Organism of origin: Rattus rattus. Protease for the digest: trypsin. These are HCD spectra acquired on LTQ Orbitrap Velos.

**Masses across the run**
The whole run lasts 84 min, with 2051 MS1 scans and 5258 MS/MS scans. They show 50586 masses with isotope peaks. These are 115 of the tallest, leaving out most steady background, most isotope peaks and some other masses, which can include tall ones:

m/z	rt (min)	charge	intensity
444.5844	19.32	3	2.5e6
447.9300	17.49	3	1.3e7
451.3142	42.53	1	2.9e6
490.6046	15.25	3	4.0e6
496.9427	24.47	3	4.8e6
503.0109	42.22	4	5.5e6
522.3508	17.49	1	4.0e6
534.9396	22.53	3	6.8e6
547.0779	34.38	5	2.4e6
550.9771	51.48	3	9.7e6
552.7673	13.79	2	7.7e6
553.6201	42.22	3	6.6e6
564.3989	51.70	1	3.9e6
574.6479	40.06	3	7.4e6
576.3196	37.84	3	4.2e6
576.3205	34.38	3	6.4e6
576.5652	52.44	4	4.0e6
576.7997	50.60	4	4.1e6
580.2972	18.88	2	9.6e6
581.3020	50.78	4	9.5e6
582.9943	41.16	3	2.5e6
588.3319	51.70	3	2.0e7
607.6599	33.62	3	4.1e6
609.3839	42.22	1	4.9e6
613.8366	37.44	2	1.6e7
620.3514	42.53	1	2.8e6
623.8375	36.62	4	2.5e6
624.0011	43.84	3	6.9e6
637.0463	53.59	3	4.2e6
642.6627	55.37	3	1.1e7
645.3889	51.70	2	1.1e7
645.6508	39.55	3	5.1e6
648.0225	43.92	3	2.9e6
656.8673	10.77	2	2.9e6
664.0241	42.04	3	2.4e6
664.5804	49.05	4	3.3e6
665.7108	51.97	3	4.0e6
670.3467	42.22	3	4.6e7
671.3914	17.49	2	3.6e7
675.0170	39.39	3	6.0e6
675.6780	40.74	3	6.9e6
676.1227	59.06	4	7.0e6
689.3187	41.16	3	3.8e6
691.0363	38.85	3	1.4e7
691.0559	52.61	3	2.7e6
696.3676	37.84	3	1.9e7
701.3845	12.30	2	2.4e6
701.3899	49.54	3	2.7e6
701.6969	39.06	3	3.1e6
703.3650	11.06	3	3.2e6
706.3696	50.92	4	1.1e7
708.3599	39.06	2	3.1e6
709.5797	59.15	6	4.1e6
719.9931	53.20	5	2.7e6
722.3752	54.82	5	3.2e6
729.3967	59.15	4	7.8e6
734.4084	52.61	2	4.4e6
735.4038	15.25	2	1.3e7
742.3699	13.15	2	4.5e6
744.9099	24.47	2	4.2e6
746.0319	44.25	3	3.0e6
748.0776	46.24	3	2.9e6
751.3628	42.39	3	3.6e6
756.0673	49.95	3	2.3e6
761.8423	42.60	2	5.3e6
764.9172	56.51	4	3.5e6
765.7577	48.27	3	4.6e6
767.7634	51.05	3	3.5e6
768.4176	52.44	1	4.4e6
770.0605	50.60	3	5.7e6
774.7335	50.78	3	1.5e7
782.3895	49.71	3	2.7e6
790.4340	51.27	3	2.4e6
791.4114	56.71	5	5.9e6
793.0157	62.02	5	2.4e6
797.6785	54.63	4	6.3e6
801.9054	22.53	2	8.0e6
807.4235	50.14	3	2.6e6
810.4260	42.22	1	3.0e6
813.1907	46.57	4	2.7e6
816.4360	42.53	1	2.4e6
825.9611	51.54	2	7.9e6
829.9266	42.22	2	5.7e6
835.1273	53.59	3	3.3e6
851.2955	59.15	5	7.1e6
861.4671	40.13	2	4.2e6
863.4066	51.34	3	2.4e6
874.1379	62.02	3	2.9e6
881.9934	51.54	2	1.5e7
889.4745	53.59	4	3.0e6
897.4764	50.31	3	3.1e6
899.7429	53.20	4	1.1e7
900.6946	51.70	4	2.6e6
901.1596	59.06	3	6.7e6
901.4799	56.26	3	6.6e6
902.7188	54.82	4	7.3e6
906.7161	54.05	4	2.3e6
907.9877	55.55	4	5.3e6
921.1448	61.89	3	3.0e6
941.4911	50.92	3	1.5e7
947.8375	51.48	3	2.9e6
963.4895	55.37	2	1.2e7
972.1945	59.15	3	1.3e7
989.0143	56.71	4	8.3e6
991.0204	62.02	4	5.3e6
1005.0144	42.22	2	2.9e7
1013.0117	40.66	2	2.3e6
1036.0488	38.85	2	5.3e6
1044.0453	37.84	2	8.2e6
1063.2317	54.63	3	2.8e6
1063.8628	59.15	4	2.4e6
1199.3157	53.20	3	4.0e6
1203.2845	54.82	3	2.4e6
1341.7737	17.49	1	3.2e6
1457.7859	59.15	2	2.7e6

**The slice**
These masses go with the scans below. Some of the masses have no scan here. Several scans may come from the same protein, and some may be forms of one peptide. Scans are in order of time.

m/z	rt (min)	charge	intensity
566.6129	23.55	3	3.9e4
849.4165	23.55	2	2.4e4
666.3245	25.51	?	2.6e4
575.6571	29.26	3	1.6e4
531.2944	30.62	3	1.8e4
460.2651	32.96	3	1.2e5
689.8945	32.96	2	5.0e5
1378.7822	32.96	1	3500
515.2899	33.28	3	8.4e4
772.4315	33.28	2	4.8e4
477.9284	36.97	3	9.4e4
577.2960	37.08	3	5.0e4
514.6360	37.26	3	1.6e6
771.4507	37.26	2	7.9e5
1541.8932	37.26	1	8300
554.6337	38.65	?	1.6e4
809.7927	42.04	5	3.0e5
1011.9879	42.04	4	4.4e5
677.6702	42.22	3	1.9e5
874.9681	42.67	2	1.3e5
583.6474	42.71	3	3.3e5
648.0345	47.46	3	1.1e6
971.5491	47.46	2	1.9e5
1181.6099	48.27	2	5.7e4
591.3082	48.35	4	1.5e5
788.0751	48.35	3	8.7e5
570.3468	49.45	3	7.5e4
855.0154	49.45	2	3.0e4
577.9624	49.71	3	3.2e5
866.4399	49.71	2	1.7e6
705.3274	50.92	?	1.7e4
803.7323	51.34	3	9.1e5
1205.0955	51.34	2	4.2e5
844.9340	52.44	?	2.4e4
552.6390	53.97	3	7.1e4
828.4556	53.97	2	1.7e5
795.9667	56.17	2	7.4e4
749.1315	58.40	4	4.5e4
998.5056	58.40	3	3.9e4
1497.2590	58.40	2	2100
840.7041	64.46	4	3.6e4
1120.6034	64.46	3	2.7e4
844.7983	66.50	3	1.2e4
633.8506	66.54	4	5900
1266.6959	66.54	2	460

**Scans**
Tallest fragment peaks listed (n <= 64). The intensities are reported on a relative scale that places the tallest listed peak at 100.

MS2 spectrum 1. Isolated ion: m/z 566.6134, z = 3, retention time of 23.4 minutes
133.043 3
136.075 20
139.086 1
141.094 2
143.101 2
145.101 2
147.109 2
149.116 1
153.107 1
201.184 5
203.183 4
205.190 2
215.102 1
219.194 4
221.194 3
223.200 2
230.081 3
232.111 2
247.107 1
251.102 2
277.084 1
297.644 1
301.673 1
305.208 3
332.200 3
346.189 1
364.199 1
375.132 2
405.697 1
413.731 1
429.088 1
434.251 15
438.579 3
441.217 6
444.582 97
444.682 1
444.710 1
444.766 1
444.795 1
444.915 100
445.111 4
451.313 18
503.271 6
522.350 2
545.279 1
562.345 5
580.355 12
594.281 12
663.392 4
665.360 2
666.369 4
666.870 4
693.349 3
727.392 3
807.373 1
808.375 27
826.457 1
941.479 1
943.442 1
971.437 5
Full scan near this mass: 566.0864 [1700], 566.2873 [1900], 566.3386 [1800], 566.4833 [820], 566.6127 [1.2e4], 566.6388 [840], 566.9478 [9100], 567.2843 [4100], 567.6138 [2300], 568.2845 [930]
Candidate: (itraq8)-EC(cam)VDYM(ox)EK(itraq8) (prob. 99%)
Protein: RalA-binding protein 1 (Ralbp1, Q62796, Rattus norvegicus)
Assignments: 133.043 -> C(cam) immonium | 136.075 -> Y immonium | 305.208 -> intact tag | 332.200 -> y3-CH4SO 2+ | 364.199 -> y3 2+ | 375.132 -> int. C(cam)VD | 434.251 -> b1 | 451.313 -> y1 | 545.279 -> parent-CH4SO 3+ | 562.345 -> y2-H2O | 580.355 -> y2 | 594.281 -> b2 | 663.392 -> y3-CH4SO | 665.360 -> a3 | 693.349 -> b3 | 727.392 -> y3 | 808.375 -> b4 | 826.457 -> y4-CH4SO | 941.479 -> y5-CH4SO | 943.442 -> a5 | 971.437 -> b5

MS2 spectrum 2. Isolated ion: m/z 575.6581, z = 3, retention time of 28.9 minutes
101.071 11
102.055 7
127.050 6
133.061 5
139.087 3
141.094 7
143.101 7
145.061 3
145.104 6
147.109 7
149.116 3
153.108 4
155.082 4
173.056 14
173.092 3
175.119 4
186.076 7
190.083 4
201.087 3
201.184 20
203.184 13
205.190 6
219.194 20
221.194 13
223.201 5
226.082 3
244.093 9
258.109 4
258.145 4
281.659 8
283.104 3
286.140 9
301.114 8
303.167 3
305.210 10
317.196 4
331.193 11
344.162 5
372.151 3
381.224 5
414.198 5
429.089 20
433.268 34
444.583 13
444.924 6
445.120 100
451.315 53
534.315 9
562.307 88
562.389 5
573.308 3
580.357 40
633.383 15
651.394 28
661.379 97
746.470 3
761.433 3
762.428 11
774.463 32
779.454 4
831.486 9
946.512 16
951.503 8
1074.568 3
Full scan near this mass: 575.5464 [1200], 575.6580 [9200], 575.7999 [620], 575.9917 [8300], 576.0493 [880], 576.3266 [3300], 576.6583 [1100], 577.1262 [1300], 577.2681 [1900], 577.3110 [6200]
Candidate: (itraq8)-QEVIGDQAEK(itraq8) (prob. 99%)
Protein: Chromodomain-helicase-DNA-binding protein 8 (Chd8, Q9JIX5, Rattus norvegicus)
Assignments: 101.071 -> Q immonium | 102.055 -> E immonium | 145.061 -> int. GD-CO | 173.056 -> int. GD | 173.092 -> int. AE-CO | 201.087 -> int. AE | 244.093 -> int. DQ | 286.140 -> int. IGD | 301.114 -> int. GDQ | 305.210 -> intact tag | 317.196 -> y3-H2O 2+ | 372.151 -> int. GDQA | 381.224 -> y4-H2O 2+ | 414.198 -> int. IGDQ | 433.268 -> b1 | 451.315 -> y1 | 534.315 -> a2 | 562.307 -> b2 | 580.357 -> y2 | 633.383 -> a3 | 651.394 -> y3 | 661.379 -> b3 | 746.470 -> a4 | 761.433 -> y4-H2O | 762.428 -> y4-NH3 | 774.463 -> b4 | 779.454 -> y4 | 831.486 -> b5 | 946.512 -> b6 | 951.503 -> y6 | 1074.568 -> b7

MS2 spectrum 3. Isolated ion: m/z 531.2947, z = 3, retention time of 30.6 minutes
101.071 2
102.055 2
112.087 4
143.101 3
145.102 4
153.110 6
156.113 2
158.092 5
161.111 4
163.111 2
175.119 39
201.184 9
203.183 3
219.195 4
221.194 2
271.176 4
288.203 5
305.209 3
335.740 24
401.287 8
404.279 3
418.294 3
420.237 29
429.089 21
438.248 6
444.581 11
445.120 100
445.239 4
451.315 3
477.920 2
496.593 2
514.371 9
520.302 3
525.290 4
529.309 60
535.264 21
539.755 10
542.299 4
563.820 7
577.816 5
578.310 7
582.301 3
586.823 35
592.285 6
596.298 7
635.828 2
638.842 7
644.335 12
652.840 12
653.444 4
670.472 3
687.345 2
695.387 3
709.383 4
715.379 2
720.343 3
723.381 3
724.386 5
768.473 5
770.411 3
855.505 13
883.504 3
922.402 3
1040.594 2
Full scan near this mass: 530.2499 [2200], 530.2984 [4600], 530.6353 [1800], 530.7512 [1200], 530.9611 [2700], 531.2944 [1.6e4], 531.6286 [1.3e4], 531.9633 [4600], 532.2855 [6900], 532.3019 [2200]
Candidate: (itraq8)-DN(deam)GQSDRLLIR (prob. 99%)
Protein: Dihydropyrimidinase-related protein 1 (Crmp1, A0A8I6A2Y7, Rattus norvegicus)
Assignments: 101.071 -> Q immonium | 112.087 -> R-NH3 immonium | 158.092 -> y1-NH3 | 175.119 -> y1 | 271.176 -> y2-NH3 | 288.203 -> y2 | 305.209 -> intact tag | 335.740 -> y5 2+ | 401.287 -> y3 | 420.237 -> b1 | 514.371 -> y4 | 520.302 -> y9-H2O 2+ | 525.290 -> parent-H2O 3+ | 529.309 -> y9 2+ | 535.264 -> b2 | 539.755 -> b7 2+ | 577.816 -> y10-H2O 2+ | 578.310 -> y10-NH3 2+ | 586.823 -> y10 2+ | 592.285 -> b3 | 596.298 -> b8 2+ | 652.840 -> b9 2+ | 653.444 -> y5-NH3 | 670.472 -> y5 | 709.383 -> b10 2+ | 720.343 -> b4 | 768.473 -> y6-NH3 | 855.505 -> y7-NH3 | 922.402 -> b6

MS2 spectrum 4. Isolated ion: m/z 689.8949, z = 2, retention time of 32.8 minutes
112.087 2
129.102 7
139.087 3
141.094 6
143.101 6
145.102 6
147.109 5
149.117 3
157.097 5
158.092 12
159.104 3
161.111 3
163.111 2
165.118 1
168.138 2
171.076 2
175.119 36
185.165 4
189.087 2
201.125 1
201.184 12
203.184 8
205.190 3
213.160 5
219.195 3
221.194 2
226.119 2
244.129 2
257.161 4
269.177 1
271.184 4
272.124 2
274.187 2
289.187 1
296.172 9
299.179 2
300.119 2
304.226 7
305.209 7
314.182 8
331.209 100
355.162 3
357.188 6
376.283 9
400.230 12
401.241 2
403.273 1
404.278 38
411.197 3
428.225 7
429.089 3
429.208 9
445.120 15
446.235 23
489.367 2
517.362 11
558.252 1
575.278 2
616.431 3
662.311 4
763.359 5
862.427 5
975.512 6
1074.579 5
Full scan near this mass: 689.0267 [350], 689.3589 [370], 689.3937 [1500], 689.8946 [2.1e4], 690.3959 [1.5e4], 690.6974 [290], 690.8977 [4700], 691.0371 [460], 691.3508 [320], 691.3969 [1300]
Candidate: (itraq8)-VIVTSEN(deam)GVR (prob. 99%)
Protein: Tubulin tyrosine ligase like 12 (Ttll12, D4A1Q9, Rattus norvegicus)
Assignments: 112.087 -> R-NH3 immonium | 129.102 -> int. GV-CO | 157.097 -> int. GV | 158.092 -> y1-NH3 | 171.076 -> int. TS-H2O | 175.119 -> y1 | 185.165 -> int. IV-CO | 189.087 -> int. TS | 201.125 -> int. VT | 213.160 -> int. IV | 257.161 -> y2-NH3 | 272.124 -> int. N(deam)GV | 274.187 -> y2 | 305.209 -> intact tag | 314.182 -> y3-NH3 | 331.209 -> y3 | 376.283 -> a1 | 401.241 -> int. IVTS | 404.278 -> b1 | 428.225 -> y4-H2O | 429.208 -> y4-NH3 | 446.235 -> y4 | 489.367 -> a2 | 517.362 -> b2 | 558.252 -> y5-NH3 | 575.278 -> y5 | 616.431 -> b3 | 662.311 -> y6 | 763.359 -> y7 | 862.427 -> y8 | 975.512 -> y9

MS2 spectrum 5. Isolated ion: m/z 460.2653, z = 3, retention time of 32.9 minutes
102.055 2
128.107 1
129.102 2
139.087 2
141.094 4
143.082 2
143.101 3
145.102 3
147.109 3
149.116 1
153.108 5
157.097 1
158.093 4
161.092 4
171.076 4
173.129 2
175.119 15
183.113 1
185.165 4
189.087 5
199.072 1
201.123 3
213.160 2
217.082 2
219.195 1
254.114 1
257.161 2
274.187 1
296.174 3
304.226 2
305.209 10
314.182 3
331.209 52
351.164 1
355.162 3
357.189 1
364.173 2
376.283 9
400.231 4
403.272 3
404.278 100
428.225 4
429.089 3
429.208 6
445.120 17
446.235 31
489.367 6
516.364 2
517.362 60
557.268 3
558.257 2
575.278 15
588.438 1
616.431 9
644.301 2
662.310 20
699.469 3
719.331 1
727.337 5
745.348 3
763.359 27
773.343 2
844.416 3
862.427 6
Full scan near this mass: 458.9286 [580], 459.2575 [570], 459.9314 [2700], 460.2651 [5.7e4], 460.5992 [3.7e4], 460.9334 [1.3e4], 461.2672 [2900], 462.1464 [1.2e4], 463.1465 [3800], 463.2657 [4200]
The same neutral mass as scan 4, at another charge and at about the same time. Recurring here: that scan's y1, y2, y3, y4, y5, y6, y7 and y8.
Candidate: (itraq8)-VIVTSEN(deam)GVR (prob. 99%)
Protein: Tubulin tyrosine ligase like 12 (Ttll12, D4A1Q9, Rattus norvegicus)
Assignments: 102.055 -> E immonium | 129.102 -> int. GV-CO | 157.097 -> int. GV | 158.093 -> y1-NH3 | 161.092 -> int. TS-CO | 171.076 -> int. TS-H2O | 173.129 -> int. VT-CO | 175.119 -> y1 | 183.113 -> int. VT-H2O | 185.165 -> int. IV-CO | 189.087 -> int. TS | 199.072 -> int. SE-H2O | 201.123 -> int. VT | 213.160 -> int. IV | 217.082 -> int. SE | 257.161 -> y2-NH3 | 274.187 -> y2 | 305.209 -> intact tag | 314.182 -> y3-NH3 | 331.209 -> y3 | 376.283 -> a1 | 404.278 -> b1 | 428.225 -> y4-H2O | 429.208 -> y4-NH3 | 446.235 -> y4 | 489.367 -> a2 | 517.362 -> b2 | 557.268 -> y5-H2O | 558.257 -> y5-NH3 | 575.278 -> y5 | 588.438 -> a3 | 616.431 -> b3 | 644.301 -> y6-H2O | 662.310 -> y6 | 699.469 -> b4-H2O | 745.348 -> y7-H2O | 763.359 -> y7 | 844.416 -> y8-H2O | 862.427 -> y8

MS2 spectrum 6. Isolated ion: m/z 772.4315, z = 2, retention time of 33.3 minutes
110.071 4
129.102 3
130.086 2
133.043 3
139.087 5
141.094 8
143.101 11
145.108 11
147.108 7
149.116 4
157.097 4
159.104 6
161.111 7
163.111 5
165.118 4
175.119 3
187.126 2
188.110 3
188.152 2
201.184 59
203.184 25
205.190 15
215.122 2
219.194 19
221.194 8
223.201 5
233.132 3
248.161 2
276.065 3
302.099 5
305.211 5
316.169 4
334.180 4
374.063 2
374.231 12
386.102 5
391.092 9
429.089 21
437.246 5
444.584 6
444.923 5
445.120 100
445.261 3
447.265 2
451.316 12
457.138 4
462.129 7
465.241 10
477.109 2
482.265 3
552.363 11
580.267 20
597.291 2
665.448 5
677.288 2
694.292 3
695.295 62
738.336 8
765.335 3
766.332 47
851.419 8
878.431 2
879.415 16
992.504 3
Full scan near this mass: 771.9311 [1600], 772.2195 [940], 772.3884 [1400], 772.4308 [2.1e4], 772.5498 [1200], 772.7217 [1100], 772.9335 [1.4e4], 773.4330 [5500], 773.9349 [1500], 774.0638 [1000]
Candidate: (itraq8)-C(cam)DDAIITK(itraq8) (prob. 99%)
Protein: Ubiquitin carboxyl-terminal hydrolase (Usp22, D3ZTX7, Rattus norvegicus)
Assignments: 133.043 -> C(cam) immonium | 302.099 -> int. DDA | 305.211 -> intact tag | 437.246 -> a1 | 451.316 -> y1 | 465.241 -> b1 | 552.363 -> y2 | 580.267 -> b2 | 665.448 -> y3 | 677.288 -> b3-H2O | 695.295 -> b3 | 738.336 -> a4 | 766.332 -> b4 | 851.419 -> a5 | 879.415 -> b5 | 992.504 -> b6

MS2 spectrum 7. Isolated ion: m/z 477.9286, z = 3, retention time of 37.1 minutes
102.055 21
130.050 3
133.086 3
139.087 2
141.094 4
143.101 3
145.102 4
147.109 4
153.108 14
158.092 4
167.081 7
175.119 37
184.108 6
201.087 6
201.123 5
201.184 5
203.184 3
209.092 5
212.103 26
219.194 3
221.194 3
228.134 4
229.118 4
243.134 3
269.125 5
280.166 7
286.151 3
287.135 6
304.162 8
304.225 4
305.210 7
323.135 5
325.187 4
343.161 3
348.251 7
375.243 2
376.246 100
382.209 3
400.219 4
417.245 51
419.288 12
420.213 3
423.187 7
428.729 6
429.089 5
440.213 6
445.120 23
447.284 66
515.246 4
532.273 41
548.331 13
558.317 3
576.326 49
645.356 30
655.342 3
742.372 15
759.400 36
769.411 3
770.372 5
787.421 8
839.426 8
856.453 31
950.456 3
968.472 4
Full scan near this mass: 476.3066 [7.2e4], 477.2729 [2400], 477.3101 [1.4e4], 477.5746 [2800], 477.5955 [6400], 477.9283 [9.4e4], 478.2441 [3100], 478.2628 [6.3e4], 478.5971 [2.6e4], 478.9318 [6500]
Candidate: (itraq8)-AAEPNLDLER (prob. 99%)
Protein: Microtubule-actin cross-linking factor 1 (Macf1, D3ZHV2, Rattus norvegicus)
Assignments: 102.055 -> E immonium | 158.092 -> y1-NH3 | 175.119 -> y1 | 184.108 -> int. PN-CO | 201.087 -> int. AE | 201.123 -> int. LD-CO | 212.103 -> int. PN | 228.134 -> int. NL | 229.118 -> int. LD | 243.134 -> int. LE | 286.151 -> y2-H2O | 287.135 -> y2-NH3 | 304.162 -> y2 | 305.210 -> intact tag | 325.187 -> int. PNL | 343.161 -> int. NLD | 348.251 -> a1 | 376.246 -> b1 | 400.219 -> y3-NH3 | 417.245 -> y3 | 419.288 -> a2 | 420.213 -> y7-NH3 2+ | 428.729 -> y7 2+ | 440.213 -> int. PNLD | 447.284 -> b2 | 515.246 -> y4-NH3 | 532.273 -> y4 | 548.331 -> a3 | 558.317 -> b3-H2O | 576.326 -> b3 | 645.356 -> y5 | 742.372 -> y6-NH3 | 759.400 -> y6 | 769.411 -> b5-H2O | 787.421 -> b5 | 839.426 -> y7-NH3 | 856.453 -> y7 | 968.472 -> y8-NH3

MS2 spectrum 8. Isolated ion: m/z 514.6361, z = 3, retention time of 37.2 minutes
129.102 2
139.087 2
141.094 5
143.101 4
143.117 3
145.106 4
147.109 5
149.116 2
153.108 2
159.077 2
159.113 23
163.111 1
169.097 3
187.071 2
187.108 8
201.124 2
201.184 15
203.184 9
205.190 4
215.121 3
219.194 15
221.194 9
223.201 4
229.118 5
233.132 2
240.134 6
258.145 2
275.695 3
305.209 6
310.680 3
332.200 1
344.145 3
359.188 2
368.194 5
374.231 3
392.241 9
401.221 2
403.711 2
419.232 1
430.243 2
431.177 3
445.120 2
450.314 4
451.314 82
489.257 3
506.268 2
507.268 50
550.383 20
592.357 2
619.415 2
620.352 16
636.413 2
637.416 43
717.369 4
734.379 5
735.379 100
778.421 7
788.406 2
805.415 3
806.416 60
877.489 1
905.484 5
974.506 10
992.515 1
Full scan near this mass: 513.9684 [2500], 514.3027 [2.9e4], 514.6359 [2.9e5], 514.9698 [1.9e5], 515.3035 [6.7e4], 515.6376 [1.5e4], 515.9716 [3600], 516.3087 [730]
Candidate: (itraq8)-SDLDAVSVK(itraq8) (prob. 99%)
Protein: Microtubule-actin cross-linking factor 1 (Macf1, D3ZHV2, Rattus norvegicus)
Assignments: 159.077 -> int. DA-CO | 159.113 -> int. VS-CO | 169.097 -> int. VS-H2O | 187.071 -> int. DA | 187.108 -> int. VS | 201.124 -> int. DL-CO | 229.118 -> int. DL | 240.134 -> int. AVS-H2O | 258.145 -> int. AVS | 275.695 -> y2 2+ | 305.209 -> intact tag | 344.145 -> int. DLD | 392.241 -> b1 | 451.314 -> y1 | 489.257 -> b2-H2O | 507.268 -> b2 | 550.383 -> y2 | 592.357 -> a3 | 620.352 -> b3 | 637.416 -> y3 | 717.369 -> b4-H2O | 735.379 -> b4 | 778.421 -> a5 | 788.406 -> b5-H2O | 806.416 -> b5 | 877.489 -> a6 | 905.484 -> b6 | 974.506 -> b7-H2O | 992.515 -> b7

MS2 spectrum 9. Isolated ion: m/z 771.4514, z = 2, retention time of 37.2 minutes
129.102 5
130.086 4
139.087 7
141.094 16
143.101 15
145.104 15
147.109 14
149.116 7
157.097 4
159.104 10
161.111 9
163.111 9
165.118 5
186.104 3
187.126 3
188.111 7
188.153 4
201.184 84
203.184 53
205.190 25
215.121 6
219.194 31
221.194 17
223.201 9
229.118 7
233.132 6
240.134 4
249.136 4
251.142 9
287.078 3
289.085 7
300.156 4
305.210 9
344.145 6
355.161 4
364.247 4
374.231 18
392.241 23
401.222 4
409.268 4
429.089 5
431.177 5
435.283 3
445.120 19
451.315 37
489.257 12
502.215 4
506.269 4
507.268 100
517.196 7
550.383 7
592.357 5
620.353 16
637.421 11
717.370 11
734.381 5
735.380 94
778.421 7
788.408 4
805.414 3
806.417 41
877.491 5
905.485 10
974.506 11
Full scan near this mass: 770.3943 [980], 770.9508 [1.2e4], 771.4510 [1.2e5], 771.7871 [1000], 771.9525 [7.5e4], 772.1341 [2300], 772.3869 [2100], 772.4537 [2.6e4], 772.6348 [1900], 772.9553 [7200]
Same neutral mass as scan 8, at another charge and at about the same time. Recurring here: scan 8's b2, b3, b4, b5, b6, y1, y2 and y3.
Candidate: (itraq8)-SDLDAVSVK(itraq8) (prob. 99%)
Protein: Microtubule-actin cross-linking factor 1 (Macf1, D3ZHV2, Rattus norvegicus)
Assignments: 229.118 -> int. DL | 300.156 -> int. LDA | 305.210 -> intact tag | 344.145 -> int. DLD | 364.247 -> a1 | 392.241 -> b1 | 451.315 -> y1 | 489.257 -> b2-H2O | 507.268 -> b2 | 550.383 -> y2 | 592.357 -> a3 | 620.353 -> b3 | 637.421 -> y3 | 717.370 -> b4-H2O | 735.380 -> b4 | 778.421 -> a5 | 788.408 -> b5-H2O | 806.417 -> b5 | 877.491 -> a6 | 905.485 -> b6 | 974.506 -> b7-H2O

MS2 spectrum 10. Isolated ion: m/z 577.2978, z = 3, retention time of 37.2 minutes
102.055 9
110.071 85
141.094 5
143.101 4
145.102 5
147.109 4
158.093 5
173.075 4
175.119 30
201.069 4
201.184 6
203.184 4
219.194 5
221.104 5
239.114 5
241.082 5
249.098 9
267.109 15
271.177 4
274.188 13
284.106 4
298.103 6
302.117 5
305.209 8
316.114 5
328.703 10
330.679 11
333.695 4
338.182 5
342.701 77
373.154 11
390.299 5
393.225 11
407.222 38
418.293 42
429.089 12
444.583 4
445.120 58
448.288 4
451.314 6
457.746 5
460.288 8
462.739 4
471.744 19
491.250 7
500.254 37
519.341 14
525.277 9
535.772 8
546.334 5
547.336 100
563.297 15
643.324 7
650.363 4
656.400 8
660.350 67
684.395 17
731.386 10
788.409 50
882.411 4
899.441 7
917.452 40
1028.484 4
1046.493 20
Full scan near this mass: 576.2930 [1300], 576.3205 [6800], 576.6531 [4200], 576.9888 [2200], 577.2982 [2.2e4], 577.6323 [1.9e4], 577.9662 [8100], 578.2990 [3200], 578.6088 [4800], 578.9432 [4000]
Candidate: (itraq8)-LEHEEGAPCTAIR (prob. 99%)
Protein: Cyclin-dependent kinase 18 (Cdk18, O35832, Rattus norvegicus) (or a close relative)
Assignments: 102.055 -> E immonium | 110.071 -> H immonium | 158.093 -> y1-NH3 | 173.075 -> int. PC-CO | 175.119 -> y1 | 201.069 -> int. PC | 239.114 -> int. EH-CO | 249.098 -> int. EH-H2O | 267.109 -> int. EH | 271.177 -> y2-NH3 | 284.106 -> int. PCT-H2O | 298.103 -> int. EEG-H2O | 302.117 -> int. PCT | 305.209 -> intact tag | 316.114 -> int. EEG | 330.679 -> y6 2+ | 333.695 -> b3-H2O 2+ | 342.701 -> b3 2+ | 373.154 -> int. APCT | 390.299 -> a1 | 407.222 -> b4 2+ | 418.293 -> b1 | 460.288 -> y4 | 462.739 -> b5-H2O 2+ | 471.744 -> b5 2+ | 491.250 -> b6-H2O 2+ | 500.254 -> b6 2+ | 519.341 -> a2 | 535.772 -> b7 2+ | 547.336 -> b2 | 563.297 -> y5 | 643.324 -> y6-NH3 | 656.400 -> a3 | 660.350 -> y6 | 684.395 -> b3 | 731.386 -> y7 | 788.409 -> y8 | 899.441 -> y9-H2O | 917.452 -> y9 | 1028.484 -> y10-H2O | 1046.493 -> y10

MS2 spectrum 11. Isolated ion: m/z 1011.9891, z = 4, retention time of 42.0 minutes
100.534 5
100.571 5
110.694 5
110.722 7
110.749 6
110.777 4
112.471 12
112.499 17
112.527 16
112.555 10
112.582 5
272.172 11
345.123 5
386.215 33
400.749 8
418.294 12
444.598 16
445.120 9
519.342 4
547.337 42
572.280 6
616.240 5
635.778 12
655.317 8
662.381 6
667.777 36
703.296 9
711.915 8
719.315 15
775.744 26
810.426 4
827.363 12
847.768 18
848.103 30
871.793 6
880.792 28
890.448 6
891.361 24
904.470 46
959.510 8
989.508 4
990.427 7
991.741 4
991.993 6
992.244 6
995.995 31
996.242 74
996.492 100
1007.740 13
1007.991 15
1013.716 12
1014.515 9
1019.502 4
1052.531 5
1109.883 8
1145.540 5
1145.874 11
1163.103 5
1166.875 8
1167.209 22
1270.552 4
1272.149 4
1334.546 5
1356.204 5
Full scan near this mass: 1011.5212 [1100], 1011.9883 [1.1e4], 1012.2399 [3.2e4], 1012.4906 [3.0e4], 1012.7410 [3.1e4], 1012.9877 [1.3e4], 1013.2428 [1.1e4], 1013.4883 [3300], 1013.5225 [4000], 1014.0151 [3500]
Candidate: (itraq8)-LEPRPPVTEVPYRNQEDSEVAPSC(cam)VGDM(ox)ADNPR (prob. 90%)
Protein: Septin-9 (Sept9, B2GVB4, Rattus norvegicus)
Assignments: 272.172 -> y2 | 345.123 -> int. PSC(cam) | 386.215 -> y3 | 400.749 -> b4 2+ | 418.294 -> b1 | 519.342 -> a2 | 547.337 -> b2 | 572.280 -> y5 | 616.240 -> int. PSC(cam)VGD | 635.778 -> y12-CH4SO 2+ | 655.317 -> y6-CH4SO | 662.381 -> b9 2+ | 667.777 -> y12 2+ | 703.296 -> y13 2+ | 711.915 -> b10 2+ | 719.315 -> y6 | 775.744 -> b17 3+ | 827.363 -> y8-CH4SO | 847.768 -> b19 3+ | 848.103 -> b19 3+ M+1 | 880.792 -> b20 3+ | 891.361 -> y8 | 904.470 -> b21 3+ | 990.427 -> y9 | 995.995 -> parent-CH4SO 4+ | 996.242 -> parent-CH4SO 4+ M+1 | 996.492 -> parent-CH4SO 4+ M+2 | 1007.740 -> parent-NH3 4+ | 1007.991 -> parent-NH3 4+ M+1 | 1163.103 -> b17 2+ | 1166.875 -> y31 3+ | 1167.209 -> y31 3+ M+1 | 1270.552 -> y12-CH4SO | 1334.546 -> y12 | 1356.204 -> b21 2+

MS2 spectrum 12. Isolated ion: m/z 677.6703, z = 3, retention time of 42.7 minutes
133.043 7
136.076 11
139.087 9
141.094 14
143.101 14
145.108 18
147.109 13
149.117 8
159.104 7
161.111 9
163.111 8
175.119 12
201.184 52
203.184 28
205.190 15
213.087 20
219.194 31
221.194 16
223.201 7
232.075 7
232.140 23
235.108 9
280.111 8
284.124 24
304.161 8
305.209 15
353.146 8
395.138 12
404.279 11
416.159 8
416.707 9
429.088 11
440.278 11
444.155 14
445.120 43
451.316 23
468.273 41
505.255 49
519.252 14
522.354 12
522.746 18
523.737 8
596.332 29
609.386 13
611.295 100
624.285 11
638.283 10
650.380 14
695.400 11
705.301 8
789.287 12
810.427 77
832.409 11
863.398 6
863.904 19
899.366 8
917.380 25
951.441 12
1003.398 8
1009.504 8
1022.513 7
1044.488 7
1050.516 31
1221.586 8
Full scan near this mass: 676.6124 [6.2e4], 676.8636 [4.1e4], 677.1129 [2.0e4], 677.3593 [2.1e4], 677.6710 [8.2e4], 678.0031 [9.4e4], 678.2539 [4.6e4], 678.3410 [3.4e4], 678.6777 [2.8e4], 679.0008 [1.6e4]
Candidate: no peptide assigned

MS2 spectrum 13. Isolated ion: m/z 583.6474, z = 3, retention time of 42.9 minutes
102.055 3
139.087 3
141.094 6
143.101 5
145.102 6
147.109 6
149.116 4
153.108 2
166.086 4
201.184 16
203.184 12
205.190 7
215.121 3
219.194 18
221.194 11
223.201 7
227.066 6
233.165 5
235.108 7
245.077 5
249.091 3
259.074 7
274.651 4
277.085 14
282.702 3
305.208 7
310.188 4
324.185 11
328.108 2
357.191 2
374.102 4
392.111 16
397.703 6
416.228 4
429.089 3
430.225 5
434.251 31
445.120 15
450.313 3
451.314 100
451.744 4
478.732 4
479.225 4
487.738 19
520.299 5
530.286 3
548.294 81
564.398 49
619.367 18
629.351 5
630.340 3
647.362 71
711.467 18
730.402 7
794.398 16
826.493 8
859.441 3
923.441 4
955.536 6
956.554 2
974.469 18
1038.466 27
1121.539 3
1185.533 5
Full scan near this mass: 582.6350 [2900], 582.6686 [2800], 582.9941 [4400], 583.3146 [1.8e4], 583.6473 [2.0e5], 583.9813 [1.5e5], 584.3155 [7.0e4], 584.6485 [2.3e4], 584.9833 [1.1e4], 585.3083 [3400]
Candidate: (itraq8)-ENVM(ox)EDFLK(itraq8) (prob. 99%)
Protein: 6-phosphofructo-2-kinase/fructose-2,6-bisphosphatase 2 (Pfkfb2, Q9JJH5, Rattus norvegicus)
Assignments: 102.055 -> E immonium | 227.066 -> int. ED-H2O | 245.077 -> int. ED | 249.091 -> int. M(ox)E-CO | 259.074 -> int. M(ox)E-H2O | 277.085 -> int. M(ox)E | 282.702 -> y2 2+ | 305.208 -> intact tag | 374.102 -> int. M(ox)ED-H2O | 392.111 -> int. M(ox)ED | 434.251 -> b1 | 451.314 -> y1 | 520.299 -> a2 | 530.286 -> b2-H2O | 548.294 -> b2 | 564.398 -> y2 | 619.367 -> a3 | 629.351 -> b3-H2O | 630.340 -> b3-NH3 | 647.362 -> b3 | 711.467 -> y3 | 730.402 -> b4-CH4SO | 794.398 -> b4 | 826.493 -> y4 | 859.441 -> b5-CH4SO | 923.441 -> b5 | 955.536 -> y5 | 956.554 -> y5 M+1 | 974.469 -> b6-CH4SO | 1038.466 -> b6 | 1121.539 -> b7-CH4SO | 1185.533 -> b7

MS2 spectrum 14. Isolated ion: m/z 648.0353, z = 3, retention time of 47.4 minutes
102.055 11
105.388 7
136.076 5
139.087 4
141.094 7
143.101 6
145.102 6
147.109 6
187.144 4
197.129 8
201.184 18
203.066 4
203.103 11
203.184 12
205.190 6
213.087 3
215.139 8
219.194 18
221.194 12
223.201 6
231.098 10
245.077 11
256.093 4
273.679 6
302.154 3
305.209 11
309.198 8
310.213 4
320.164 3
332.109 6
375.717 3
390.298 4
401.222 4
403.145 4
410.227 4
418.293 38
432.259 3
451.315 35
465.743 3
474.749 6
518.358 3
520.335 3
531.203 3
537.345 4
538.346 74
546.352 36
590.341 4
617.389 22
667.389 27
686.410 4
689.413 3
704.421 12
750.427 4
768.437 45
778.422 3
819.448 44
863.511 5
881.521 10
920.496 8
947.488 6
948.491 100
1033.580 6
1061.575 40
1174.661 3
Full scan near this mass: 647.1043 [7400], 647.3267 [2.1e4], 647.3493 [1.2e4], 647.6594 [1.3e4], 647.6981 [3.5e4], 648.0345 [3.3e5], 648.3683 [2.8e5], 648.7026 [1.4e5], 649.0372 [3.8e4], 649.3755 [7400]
Candidate: (itraq8)-LQASDELLTESK(itraq8) (prob. 99%)
Protein: RAD50-interacting protein 1 (Rint1, A0A8I5ZVY6, Rattus norvegicus)
Assignments: 102.055 -> E immonium | 187.144 -> int. LT-CO | 197.129 -> int. LT-H2O | 203.066 -> int. SD | 203.103 -> int. TE-CO | 213.087 -> int. TE-H2O | 215.139 -> int. LT | 231.098 -> int. TE | 245.077 -> int. DE | 305.209 -> intact tag | 332.109 -> int. SDE | 375.717 -> y4-H2O 2+ | 390.298 -> a1 | 403.145 -> int. ASDE | 418.293 -> b1 | 432.259 -> y5-H2O 2+ | 451.315 -> y1 | 518.358 -> a2 | 520.335 -> y2-H2O | 538.346 -> y2 | 546.352 -> b2 | 617.389 -> b3 | 667.389 -> y3 | 686.410 -> b4-H2O | 704.421 -> b4 | 750.427 -> y4-H2O | 768.437 -> y4 | 819.448 -> b5 | 863.511 -> y5-H2O | 881.521 -> y5 | 920.496 -> a6 | 948.491 -> b6 | 1033.580 -> a7 | 1061.575 -> b7 | 1174.661 -> b8

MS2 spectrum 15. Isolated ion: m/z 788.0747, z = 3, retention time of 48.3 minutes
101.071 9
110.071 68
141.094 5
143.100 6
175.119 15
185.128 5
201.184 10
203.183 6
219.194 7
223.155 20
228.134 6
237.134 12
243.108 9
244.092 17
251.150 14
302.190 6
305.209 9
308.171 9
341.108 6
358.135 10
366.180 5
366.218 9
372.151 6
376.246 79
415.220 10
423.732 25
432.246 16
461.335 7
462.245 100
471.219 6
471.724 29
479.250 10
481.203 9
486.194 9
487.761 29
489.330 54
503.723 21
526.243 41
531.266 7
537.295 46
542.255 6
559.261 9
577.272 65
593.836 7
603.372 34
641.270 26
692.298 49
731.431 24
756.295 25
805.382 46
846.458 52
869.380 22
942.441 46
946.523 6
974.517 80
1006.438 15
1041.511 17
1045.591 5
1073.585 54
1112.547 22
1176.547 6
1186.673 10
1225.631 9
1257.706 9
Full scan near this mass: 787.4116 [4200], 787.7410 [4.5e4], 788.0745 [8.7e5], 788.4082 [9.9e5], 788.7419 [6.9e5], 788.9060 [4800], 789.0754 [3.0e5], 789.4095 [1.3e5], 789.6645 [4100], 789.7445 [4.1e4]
Candidate: (itraq8)-ALNQDQVIAVHIDN(deam)GFM(ox)R (prob. 99%)
Protein: GMP synthase [glutamine-hydrolyzing] (Gmps, Q4V7C6, Rattus norvegicus)
Assignments: 101.071 -> Q immonium | 110.071 -> H immonium | 175.119 -> y1 | 185.128 -> int. IA | 223.155 -> int. HI-CO | 228.134 -> int. LN | 237.134 -> int. VH | 243.108 -> int. NQ | 244.092 -> int. QD | 251.150 -> int. HI | 305.209 -> intact tag | 308.171 -> int. AVH | 358.135 -> int. NQD | 366.180 -> int. HID | 372.151 -> int. QDQ | 376.246 -> b1 | 461.335 -> a2 | 462.245 -> y4-CH4SO | 471.219 -> int. LNQD | 471.724 -> y8-CH4SO 2+ | 481.203 -> int. HIDN(deam) | 486.194 -> int. NQDQ | 489.330 -> b2 | 503.723 -> y8 2+ | 526.243 -> y4 | 577.272 -> y5-CH4SO | 603.372 -> b3 | 641.270 -> y5 | 692.298 -> y6-CH4SO | 731.431 -> b4 | 756.295 -> y6 | 805.382 -> y7-CH4SO | 846.458 -> b5 | 869.380 -> y7 | 942.441 -> y8-CH4SO | 946.523 -> a6 | 974.517 -> b6 | 1006.438 -> y8 | 1041.511 -> y9-CH4SO | 1045.591 -> a7 | 1073.585 -> b7 | 1112.547 -> y10-CH4SO | 1176.547 -> y10 | 1186.673 -> b8 | 1225.631 -> y11-CH4SO | 1257.706 -> b9

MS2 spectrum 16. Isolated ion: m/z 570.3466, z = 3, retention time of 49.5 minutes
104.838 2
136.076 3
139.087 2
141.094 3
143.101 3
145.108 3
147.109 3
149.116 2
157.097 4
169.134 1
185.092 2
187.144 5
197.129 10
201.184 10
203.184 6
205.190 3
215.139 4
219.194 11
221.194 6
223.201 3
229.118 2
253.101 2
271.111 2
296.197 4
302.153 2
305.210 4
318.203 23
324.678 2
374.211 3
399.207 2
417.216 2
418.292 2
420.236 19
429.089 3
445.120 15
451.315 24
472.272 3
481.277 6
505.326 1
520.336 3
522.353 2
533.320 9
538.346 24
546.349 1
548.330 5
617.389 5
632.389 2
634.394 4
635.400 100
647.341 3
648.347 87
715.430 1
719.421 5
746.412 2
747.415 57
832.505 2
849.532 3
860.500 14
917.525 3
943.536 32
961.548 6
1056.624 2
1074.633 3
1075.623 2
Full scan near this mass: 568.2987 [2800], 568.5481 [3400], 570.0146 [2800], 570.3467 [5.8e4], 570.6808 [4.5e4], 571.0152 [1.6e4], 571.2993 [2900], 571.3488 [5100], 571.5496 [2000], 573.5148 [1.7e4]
Candidate: (itraq8)-DLDVITIPSK(itraq8) (prob. 99%)
Protein: Kinesin-like protein KIF2A (Kif2a, Q9WV63, Rattus norvegicus)
Assignments: 157.097 -> int. PS-CO | 185.092 -> int. PS | 187.144 -> int. IT-CO | 197.129 -> int. IT-H2O | 215.139 -> int. IT | 229.118 -> int. LD | 305.210 -> intact tag | 318.203 -> y3 2+ | 420.236 -> b1 | 451.315 -> y1 | 505.326 -> a2 | 520.336 -> y2-H2O | 533.320 -> b2 | 538.346 -> y2 | 617.389 -> y3-H2O | 635.400 -> y3 | 648.347 -> b3 | 719.421 -> a4 | 747.415 -> b4 | 832.505 -> y5-NH3 | 849.532 -> y5 | 860.500 -> b5 | 943.536 -> b6-H2O | 961.548 -> b6 | 1056.624 -> b7-H2O | 1074.633 -> b7 | 1075.623 -> b7 M+1

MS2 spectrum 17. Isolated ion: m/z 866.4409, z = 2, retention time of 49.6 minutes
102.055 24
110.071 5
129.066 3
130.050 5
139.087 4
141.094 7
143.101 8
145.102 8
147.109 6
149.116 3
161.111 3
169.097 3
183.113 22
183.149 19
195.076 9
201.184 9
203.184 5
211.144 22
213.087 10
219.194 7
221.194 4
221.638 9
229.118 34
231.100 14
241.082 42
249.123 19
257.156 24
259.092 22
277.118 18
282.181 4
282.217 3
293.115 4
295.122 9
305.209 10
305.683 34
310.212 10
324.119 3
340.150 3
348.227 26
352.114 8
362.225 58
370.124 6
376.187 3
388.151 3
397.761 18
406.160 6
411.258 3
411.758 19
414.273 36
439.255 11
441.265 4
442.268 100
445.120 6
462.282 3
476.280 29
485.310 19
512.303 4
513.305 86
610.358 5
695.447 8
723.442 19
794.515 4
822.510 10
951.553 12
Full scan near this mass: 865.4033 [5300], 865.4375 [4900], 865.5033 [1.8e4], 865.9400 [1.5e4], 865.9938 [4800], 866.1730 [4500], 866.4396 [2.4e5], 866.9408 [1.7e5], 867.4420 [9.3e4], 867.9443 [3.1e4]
Candidate: (itraq8)-HAPLVEFEEEEV (prob. 99%)
Protein: Methylcrotonoyl-CoA carboxylase subunit alpha, mitochondrial (Mccc1, Q5I0C3, Rattus norvegicus)
Assignments: 102.055 -> E immonium | 110.071 -> H immonium | 229.118 -> y2-H2O | 282.181 -> int. APL | 305.209 -> intact tag | 310.212 -> int. PLV | 376.187 -> int. VEF | 388.151 -> int. EFE-H2O | 406.160 -> int. EFE | 414.273 -> a1 | 439.255 -> int. PLVE | 442.268 -> b1 | 476.280 -> b6 2+ | 485.310 -> a2 | 513.305 -> b2 | 610.358 -> b3 | 695.447 -> a4 | 723.442 -> b4 | 794.515 -> a5 | 822.510 -> b5 | 951.553 -> b6

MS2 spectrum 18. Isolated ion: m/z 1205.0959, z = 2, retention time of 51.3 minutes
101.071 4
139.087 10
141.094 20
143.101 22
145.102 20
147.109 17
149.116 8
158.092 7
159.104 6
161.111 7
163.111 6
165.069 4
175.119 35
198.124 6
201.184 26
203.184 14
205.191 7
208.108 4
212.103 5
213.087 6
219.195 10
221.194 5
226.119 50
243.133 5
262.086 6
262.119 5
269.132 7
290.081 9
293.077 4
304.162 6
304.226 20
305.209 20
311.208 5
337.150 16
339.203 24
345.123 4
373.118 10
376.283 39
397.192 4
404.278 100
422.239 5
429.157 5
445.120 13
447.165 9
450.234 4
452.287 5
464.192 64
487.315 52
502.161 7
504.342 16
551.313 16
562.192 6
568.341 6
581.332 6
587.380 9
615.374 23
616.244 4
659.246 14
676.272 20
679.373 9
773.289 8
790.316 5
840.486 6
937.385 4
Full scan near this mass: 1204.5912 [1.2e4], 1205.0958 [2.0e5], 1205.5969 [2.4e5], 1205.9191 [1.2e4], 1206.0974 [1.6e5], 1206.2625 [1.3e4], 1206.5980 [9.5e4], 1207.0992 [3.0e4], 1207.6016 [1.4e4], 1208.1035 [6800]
Candidate: (itraq8)-VM(ox)QPQILEVNFNPDC(cam)ER (prob. 99%)
Protein: Tubulin tyrosine ligase like 12 (Ttll12, D4A1Q9, Rattus norvegicus)
Assignments: 101.071 -> Q immonium | 158.092 -> y1-NH3 | 175.119 -> y1 | 304.162 -> y2 | 305.209 -> intact tag | 339.203 -> int. PQI | 373.118 -> int. PDC(cam) | 376.283 -> a1 | 404.278 -> b1 | 447.165 -> y3-NH3 | 452.287 -> int. PQIL | 464.192 -> y3 | 487.315 -> b2-CH4SO | 502.161 -> int. PDC(cam)E | 551.313 -> b2 | 562.192 -> y4-NH3 | 581.332 -> int. PQILE | 615.374 -> b3-CH4SO | 659.246 -> y5-NH3 | 676.272 -> y5 | 679.373 -> b3 | 773.289 -> y6-NH3 | 790.316 -> y6 | 840.486 -> b5-CH4SO | 937.385 -> y7

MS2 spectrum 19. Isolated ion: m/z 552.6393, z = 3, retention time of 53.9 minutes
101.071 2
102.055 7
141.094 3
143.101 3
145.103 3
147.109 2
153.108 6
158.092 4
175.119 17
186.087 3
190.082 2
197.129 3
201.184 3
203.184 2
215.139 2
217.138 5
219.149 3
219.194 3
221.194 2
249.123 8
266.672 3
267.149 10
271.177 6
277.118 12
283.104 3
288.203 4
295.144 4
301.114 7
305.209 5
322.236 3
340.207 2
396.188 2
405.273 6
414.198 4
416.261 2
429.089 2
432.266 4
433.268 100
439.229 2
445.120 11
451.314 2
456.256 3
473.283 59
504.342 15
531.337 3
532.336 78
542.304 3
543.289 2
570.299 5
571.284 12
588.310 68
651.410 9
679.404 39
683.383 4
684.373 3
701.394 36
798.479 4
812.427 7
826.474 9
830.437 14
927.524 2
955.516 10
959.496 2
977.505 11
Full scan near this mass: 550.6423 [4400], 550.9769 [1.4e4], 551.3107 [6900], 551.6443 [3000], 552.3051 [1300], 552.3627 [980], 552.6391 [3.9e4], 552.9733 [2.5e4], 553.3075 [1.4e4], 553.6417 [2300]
Candidate: (itraq8)-QVFFELN(deam)GQLR (prob. 99%)
Protein: Pyruvate carboxylase, mitochondrial (Pc, P52873, Rattus norvegicus)
Assignments: 101.071 -> Q immonium | 102.055 -> E immonium | 158.092 -> y1-NH3 | 175.119 -> y1 | 186.087 -> int. GQ | 249.123 -> int. FE-CO | 267.149 -> int. FF-CO | 271.177 -> y2-NH3 | 277.118 -> int. FE | 288.203 -> y2 | 295.144 -> int. FF | 301.114 -> int. N(deam)GQ | 305.209 -> intact tag | 405.273 -> a1 | 414.198 -> int. LN(deam)GQ | 416.261 -> y3 | 433.268 -> b1 | 456.256 -> y4-NH3 | 473.283 -> y4 | 504.342 -> a2 | 532.336 -> b2 | 571.284 -> y5-NH3 | 588.310 -> y5 | 651.410 -> a3 | 679.404 -> b3 | 684.373 -> y6-NH3 | 701.394 -> y6 | 798.479 -> a4 | 812.427 -> y7-H2O | 826.474 -> b4 | 830.437 -> y7 | 927.524 -> a5 | 955.516 -> b5 | 959.496 -> y8-H2O | 977.505 -> y8

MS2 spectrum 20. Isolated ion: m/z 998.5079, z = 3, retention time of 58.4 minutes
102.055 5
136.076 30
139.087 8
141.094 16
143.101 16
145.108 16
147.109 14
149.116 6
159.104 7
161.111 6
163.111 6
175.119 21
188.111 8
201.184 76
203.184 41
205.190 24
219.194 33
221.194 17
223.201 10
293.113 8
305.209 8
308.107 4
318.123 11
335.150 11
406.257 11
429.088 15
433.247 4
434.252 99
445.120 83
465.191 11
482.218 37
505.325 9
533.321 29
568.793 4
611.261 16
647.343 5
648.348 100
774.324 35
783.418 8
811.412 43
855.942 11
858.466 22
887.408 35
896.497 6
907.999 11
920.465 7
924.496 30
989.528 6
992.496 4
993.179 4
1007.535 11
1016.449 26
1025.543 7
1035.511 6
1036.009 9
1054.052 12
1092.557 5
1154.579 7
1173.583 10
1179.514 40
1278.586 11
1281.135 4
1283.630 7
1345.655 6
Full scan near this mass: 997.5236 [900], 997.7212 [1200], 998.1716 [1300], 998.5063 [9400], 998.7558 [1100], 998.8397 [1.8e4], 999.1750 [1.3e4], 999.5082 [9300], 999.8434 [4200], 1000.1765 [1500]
Candidate: (itraq8)-EVDYLTEEK(itraq8)VYEIYEFC(cam)R (prob. 99%)
Protein: Ubiquitin-protein ligase E3A (Ube3a, A0ABK0L068, Rattus norvegicus)
Assignments: 102.055 -> E immonium | 136.076 -> Y immonium | 175.119 -> y1 | 293.113 -> int. YE | 305.209 -> intact tag | 308.107 -> int. FC(cam) | 318.123 -> y2-NH3 | 335.150 -> y2 | 406.257 -> a1 | 434.252 -> b1 | 465.191 -> y3-NH3 | 482.218 -> y3 | 505.325 -> a2 | 533.321 -> b2 | 611.261 -> y4 | 648.348 -> b3 | 774.324 -> y5 | 783.418 -> a4 | 811.412 -> b4 | 855.942 -> y10 2+ | 858.466 -> b9 2+ | 887.408 -> y6 | 896.497 -> a5 | 907.999 -> b10 2+ | 920.465 -> y11 2+ | 924.496 -> b5 | 989.528 -> b11 2+ | 992.496 -> parent-H2O 3+ | 1007.535 -> b6-H2O | 1016.449 -> y7 | 1025.543 -> b6 | 1035.511 -> y13 2+ | 1036.009 -> y13 2+ M+1 | 1054.052 -> b12 2+ | 1154.579 -> b7 | 1173.583 -> y15 2+ | 1179.514 -> y8 | 1278.586 -> y9 | 1283.630 -> b8

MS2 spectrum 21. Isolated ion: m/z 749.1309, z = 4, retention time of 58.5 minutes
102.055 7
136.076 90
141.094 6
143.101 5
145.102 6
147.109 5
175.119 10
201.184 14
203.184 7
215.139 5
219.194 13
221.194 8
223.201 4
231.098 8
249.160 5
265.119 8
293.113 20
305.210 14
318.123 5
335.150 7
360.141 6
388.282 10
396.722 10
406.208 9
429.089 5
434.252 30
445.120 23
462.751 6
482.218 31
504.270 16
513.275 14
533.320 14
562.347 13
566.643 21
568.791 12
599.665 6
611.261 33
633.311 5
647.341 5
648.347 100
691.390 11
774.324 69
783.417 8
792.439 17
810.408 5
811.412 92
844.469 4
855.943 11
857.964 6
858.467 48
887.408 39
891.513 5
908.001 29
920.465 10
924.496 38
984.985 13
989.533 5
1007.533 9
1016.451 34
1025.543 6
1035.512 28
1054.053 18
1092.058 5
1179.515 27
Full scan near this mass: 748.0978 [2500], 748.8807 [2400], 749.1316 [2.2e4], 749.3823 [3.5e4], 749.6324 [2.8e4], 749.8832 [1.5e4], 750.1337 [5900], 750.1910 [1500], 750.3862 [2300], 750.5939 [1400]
Same neutral mass as scan 20, at another charge and at about the same time. Recurring here: that scan's y4, y5, y6, y7, y8, y10 2+, y11 2+ and y13 2+.
Candidate: (itraq8)-EVDYLTEEK(itraq8)VYEIYEFC(cam)R (prob. 99%)
Protein: Ubiquitin-protein ligase E3A (Ube3a, A0ABK0L068, Rattus norvegicus)
Assignments: 102.055 -> E immonium | 136.076 -> Y immonium | 175.119 -> y1 | 215.139 -> int. LT | 231.098 -> int. TE | 265.119 -> int. YE-CO | 293.113 -> int. YE | 305.210 -> intact tag | 318.123 -> y2-NH3 | 335.150 -> y2 | 360.141 -> int. TEE | 434.252 -> b1 | 482.218 -> y3 | 533.320 -> b2 | 562.347 -> int. EK(itraq8) | 611.261 -> y4 | 648.347 -> b3 | 691.390 -> int. EEK(itraq8) | 774.324 -> y5 | 783.417 -> a4 | 792.439 -> int. TEEK(itraq8) | 811.412 -> b4 | 855.943 -> y10 2+ | 858.467 -> b9 2+ | 887.408 -> y6 | 908.001 -> b10 2+ | 920.465 -> y11 2+ | 924.496 -> b5 | 984.985 -> y12 2+ | 989.533 -> b11 2+ | 1007.533 -> b6-H2O | 1016.451 -> y7 | 1025.543 -> b6 | 1035.512 -> y13 2+ | 1054.053 -> b12 2+ | 1092.058 -> y14 2+ | 1179.515 -> y8

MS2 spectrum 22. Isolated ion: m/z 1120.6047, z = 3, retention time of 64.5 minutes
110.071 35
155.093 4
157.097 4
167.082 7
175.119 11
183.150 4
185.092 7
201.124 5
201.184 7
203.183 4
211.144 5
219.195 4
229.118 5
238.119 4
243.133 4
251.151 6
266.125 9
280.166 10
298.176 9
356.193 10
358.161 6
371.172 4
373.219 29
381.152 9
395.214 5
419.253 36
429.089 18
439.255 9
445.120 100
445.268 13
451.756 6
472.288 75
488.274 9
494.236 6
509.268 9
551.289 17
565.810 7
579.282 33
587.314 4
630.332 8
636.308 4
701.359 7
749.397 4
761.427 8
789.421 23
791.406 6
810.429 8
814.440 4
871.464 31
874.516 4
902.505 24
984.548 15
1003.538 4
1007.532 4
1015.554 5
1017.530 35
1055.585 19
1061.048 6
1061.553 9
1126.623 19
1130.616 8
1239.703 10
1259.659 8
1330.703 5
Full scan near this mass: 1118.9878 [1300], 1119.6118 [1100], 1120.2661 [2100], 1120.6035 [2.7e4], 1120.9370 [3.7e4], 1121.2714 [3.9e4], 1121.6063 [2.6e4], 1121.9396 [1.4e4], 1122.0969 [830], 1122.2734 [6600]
Candidate: (itraq8)-NC(cam)PLIDLEAPSLLHQDLAALGINDVPTR (prob. 99%)
Protein: Nondiscriminating glutamyl-tRNA synthetase EARS2, mitochondrial (Ears2, M0RAI4, Rattus norvegicus)
Assignments: 110.071 -> H immonium | 157.097 -> int. PS-CO | 167.082 -> int. PS-H2O | 175.119 -> y1 | 183.150 -> int. PL-CO | 185.092 -> int. PS | 201.124 -> int. SL | 211.144 -> int. PL | 229.118 -> int. ID | 243.133 -> int. LE | 251.151 -> int. LH | 266.125 -> int. HQ | 280.166 -> int. PSL-H2O | 298.176 -> int. PSL | 356.193 -> y3-NH3 | 358.161 -> int. DLE | 371.172 -> int. C(cam)PL | 373.219 -> y3 | 381.152 -> int. HQD | 419.253 -> b1 | 439.255 -> int. PLID | 472.288 -> y4 | 494.236 -> int. LHQD | 551.289 -> a2 | 579.282 -> b2 | 587.314 -> y5 | 701.359 -> y6 | 761.427 -> a4 | 789.421 -> b4 | 810.429 -> y15 2+ | 814.440 -> y7 | 871.464 -> y8 | 874.516 -> a5 | 902.505 -> b5 | 984.548 -> y9 | 1003.538 -> b15 2+ | 1015.554 -> y19 2+ | 1017.530 -> b6 | 1055.585 -> y10 | 1061.048 -> b16 2+ | 1061.553 -> b16 2+ M+1 | 1126.623 -> y11 | 1130.616 -> b7 | 1239.703 -> y12 | 1259.659 -> b8 | 1330.703 -> b9

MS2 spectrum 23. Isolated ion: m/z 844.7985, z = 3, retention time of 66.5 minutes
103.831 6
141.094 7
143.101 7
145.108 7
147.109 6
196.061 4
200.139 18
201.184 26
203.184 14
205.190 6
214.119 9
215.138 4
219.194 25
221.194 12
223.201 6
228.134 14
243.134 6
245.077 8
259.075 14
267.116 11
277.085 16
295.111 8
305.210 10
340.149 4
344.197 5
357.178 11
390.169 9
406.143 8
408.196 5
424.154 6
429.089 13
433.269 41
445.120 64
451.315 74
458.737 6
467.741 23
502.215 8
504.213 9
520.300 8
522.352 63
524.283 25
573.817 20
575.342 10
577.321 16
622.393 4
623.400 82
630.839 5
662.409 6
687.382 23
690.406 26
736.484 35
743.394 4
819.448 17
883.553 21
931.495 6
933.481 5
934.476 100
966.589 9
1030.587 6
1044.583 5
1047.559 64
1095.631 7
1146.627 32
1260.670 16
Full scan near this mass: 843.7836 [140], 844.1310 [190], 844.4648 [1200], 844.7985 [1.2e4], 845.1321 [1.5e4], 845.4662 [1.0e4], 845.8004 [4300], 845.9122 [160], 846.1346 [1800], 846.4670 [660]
Candidate: (itraq8)-QSGIEDLVNIEM(ox)FLTAK(itraq8) (prob. 99%)
Protein: E3 ubiquitin-protein transferase MAEA (Maea, Q5RKJ1, Rattus norvegicus)
Assignments: 200.139 -> int. NI-CO | 214.119 -> int. VN | 215.138 -> int. LT | 228.134 -> int. NI | 243.134 -> int. IE | 245.077 -> int. ED | 259.075 -> int. EM(ox)-H2O | 267.116 -> int. M(ox)F-CO | 277.085 -> int. EM(ox) | 295.111 -> int. M(ox)F | 305.210 -> intact tag | 357.178 -> int. NIE | 390.169 -> int. IEM(ox) | 406.143 -> int. EM(ox)F-H2O | 408.196 -> int. M(ox)FL | 424.154 -> int. EM(ox)F | 433.269 -> b1 | 451.315 -> y1 | 504.213 -> int. NIEM(ox) | 520.300 -> b2 | 522.352 -> y2 | 577.321 -> b3 | 623.400 -> y3 | 662.409 -> a4 | 690.406 -> b4 | 736.484 -> y4 | 819.448 -> b5 | 883.553 -> y5 | 934.476 -> b6 | 966.589 -> y6-CH4SO | 1030.587 -> y6 | 1047.559 -> b7 | 1095.631 -> y7-CH4SO | 1146.627 -> b8 | 1260.670 -> b9

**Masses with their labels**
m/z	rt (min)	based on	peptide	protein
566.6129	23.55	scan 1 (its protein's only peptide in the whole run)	(itraq8)-EC(cam)VDYM(ox)EK(itraq8)	Ralbp1 (rests on one peptide)
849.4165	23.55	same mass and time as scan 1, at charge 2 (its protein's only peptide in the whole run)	(itraq8)-EC(cam)VDYM(ox)EK(itraq8)	Ralbp1 (rests on one peptide)
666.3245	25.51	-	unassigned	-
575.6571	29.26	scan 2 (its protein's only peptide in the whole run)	(itraq8)-QEVIGDQAEK(itraq8)	Chd8 (rests on one peptide)
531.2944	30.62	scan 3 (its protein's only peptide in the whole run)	(itraq8)-DN(deam)GQSDRLLIR	Crmp1 (rests on one peptide)
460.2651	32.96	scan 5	(itraq8)-VIVTSEN(deam)GVR	Ttll12
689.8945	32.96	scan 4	(itraq8)-VIVTSEN(deam)GVR	Ttll12
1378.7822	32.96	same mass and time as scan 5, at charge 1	(itraq8)-VIVTSEN(deam)GVR	Ttll12
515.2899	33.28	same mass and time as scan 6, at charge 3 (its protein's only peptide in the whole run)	(itraq8)-C(cam)DDAIITK(itraq8)	Usp22 (rests on one peptide)
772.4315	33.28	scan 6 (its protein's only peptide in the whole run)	(itraq8)-C(cam)DDAIITK(itraq8)	Usp22 (rests on one peptide)
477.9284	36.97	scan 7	(itraq8)-AAEPNLDLER	Macf1
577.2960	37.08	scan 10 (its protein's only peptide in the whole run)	(itraq8)-LEHEEGAPCTAIR	Cdk18 (or a close relative) (rests on one peptide)
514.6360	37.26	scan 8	(itraq8)-SDLDAVSVK(itraq8)	Macf1
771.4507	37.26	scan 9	(itraq8)-SDLDAVSVK(itraq8)	Macf1
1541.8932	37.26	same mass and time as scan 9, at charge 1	(itraq8)-SDLDAVSVK(itraq8)	Macf1
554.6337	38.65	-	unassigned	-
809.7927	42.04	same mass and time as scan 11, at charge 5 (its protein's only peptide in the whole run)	(itraq8)-LEPRPPVTEVPYRNQEDSEVAPSC(cam)VGDM(ox)ADNPR	Sept9 (rests on one peptide)
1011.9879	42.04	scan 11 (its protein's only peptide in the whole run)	(itraq8)-LEPRPPVTEVPYRNQEDSEVAPSC(cam)VGDM(ox)ADNPR	Sept9 (rests on one peptide)
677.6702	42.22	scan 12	unassigned	-
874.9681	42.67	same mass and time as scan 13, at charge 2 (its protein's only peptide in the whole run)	(itraq8)-ENVM(ox)EDFLK(itraq8)	Pfkfb2 (rests on one peptide)
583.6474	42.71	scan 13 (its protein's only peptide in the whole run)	(itraq8)-ENVM(ox)EDFLK(itraq8)	Pfkfb2 (rests on one peptide)
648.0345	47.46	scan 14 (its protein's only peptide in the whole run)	(itraq8)-LQASDELLTESK(itraq8)	Rint1 (rests on one peptide)
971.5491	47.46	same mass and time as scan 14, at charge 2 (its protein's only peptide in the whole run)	(itraq8)-LQASDELLTESK(itraq8)	Rint1 (rests on one peptide)
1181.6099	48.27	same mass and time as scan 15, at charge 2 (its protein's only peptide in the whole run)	(itraq8)-ALNQDQVIAVHIDN(deam)GFM(ox)R	Gmps (rests on one peptide)
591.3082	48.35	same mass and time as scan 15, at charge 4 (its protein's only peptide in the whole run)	(itraq8)-ALNQDQVIAVHIDN(deam)GFM(ox)R	Gmps (rests on one peptide)
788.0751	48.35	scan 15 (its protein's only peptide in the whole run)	(itraq8)-ALNQDQVIAVHIDN(deam)GFM(ox)R	Gmps (rests on one peptide)
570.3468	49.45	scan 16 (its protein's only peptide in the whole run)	(itraq8)-DLDVITIPSK(itraq8)	Kif2a (rests on one peptide)
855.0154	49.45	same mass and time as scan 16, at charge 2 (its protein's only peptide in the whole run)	(itraq8)-DLDVITIPSK(itraq8)	Kif2a (rests on one peptide)
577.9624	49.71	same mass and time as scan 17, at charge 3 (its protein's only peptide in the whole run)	(itraq8)-HAPLVEFEEEEV	Mccc1 (rests on one peptide)
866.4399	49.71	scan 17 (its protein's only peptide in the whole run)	(itraq8)-HAPLVEFEEEEV	Mccc1 (rests on one peptide)
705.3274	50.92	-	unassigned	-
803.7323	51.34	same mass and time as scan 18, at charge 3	(itraq8)-VM(ox)QPQILEVNFNPDC(cam)ER	Ttll12
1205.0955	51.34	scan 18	(itraq8)-VM(ox)QPQILEVNFNPDC(cam)ER	Ttll12
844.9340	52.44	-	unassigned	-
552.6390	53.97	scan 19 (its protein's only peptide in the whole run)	(itraq8)-QVFFELN(deam)GQLR	Pc (rests on one peptide)
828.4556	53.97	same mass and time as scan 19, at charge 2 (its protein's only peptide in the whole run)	(itraq8)-QVFFELN(deam)GQLR	Pc (rests on one peptide)
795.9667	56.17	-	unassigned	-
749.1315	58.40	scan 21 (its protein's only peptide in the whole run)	(itraq8)-EVDYLTEEK(itraq8)VYEIYEFC(cam)R	Ube3a (rests on one peptide)
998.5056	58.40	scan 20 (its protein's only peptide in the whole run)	(itraq8)-EVDYLTEEK(itraq8)VYEIYEFC(cam)R	Ube3a (rests on one peptide)
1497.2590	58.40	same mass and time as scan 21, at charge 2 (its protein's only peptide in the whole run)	(itraq8)-EVDYLTEEK(itraq8)VYEIYEFC(cam)R	Ube3a (rests on one peptide)
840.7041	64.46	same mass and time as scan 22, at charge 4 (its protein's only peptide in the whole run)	(itraq8)-NC(cam)PLIDLEAPSLLHQDLAALGINDVPTR	Ears2 (rests on one peptide)
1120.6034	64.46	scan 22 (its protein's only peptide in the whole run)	(itraq8)-NC(cam)PLIDLEAPSLLHQDLAALGINDVPTR	Ears2 (rests on one peptide)
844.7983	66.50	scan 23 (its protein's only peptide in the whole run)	(itraq8)-QSGIEDLVNIEM(ox)FLTAK(itraq8)	Maea (rests on one peptide)
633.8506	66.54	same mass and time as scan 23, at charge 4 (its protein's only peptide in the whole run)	(itraq8)-QSGIEDLVNIEM(ox)FLTAK(itraq8)	Maea (rests on one peptide)
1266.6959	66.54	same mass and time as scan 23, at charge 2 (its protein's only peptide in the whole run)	(itraq8)-QSGIEDLVNIEM(ox)FLTAK(itraq8)	Maea (rests on one peptide)

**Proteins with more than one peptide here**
- Scans 4, 5 and 18: 2 peptides of Tubulin tyrosine ligase like 12 (Ttll12, D4A1Q9, Rattus norvegicus). These scans cover residues 145-154 and 642-658 of its 688 residues.
- Scans 7, 8 and 9: 2 peptides of Microtubule-actin cross-linking factor 1 (Macf1, D3ZHV2, Rattus norvegicus). These scans cover residues 1106-1114 and 1235-1244 of its 5430 residues.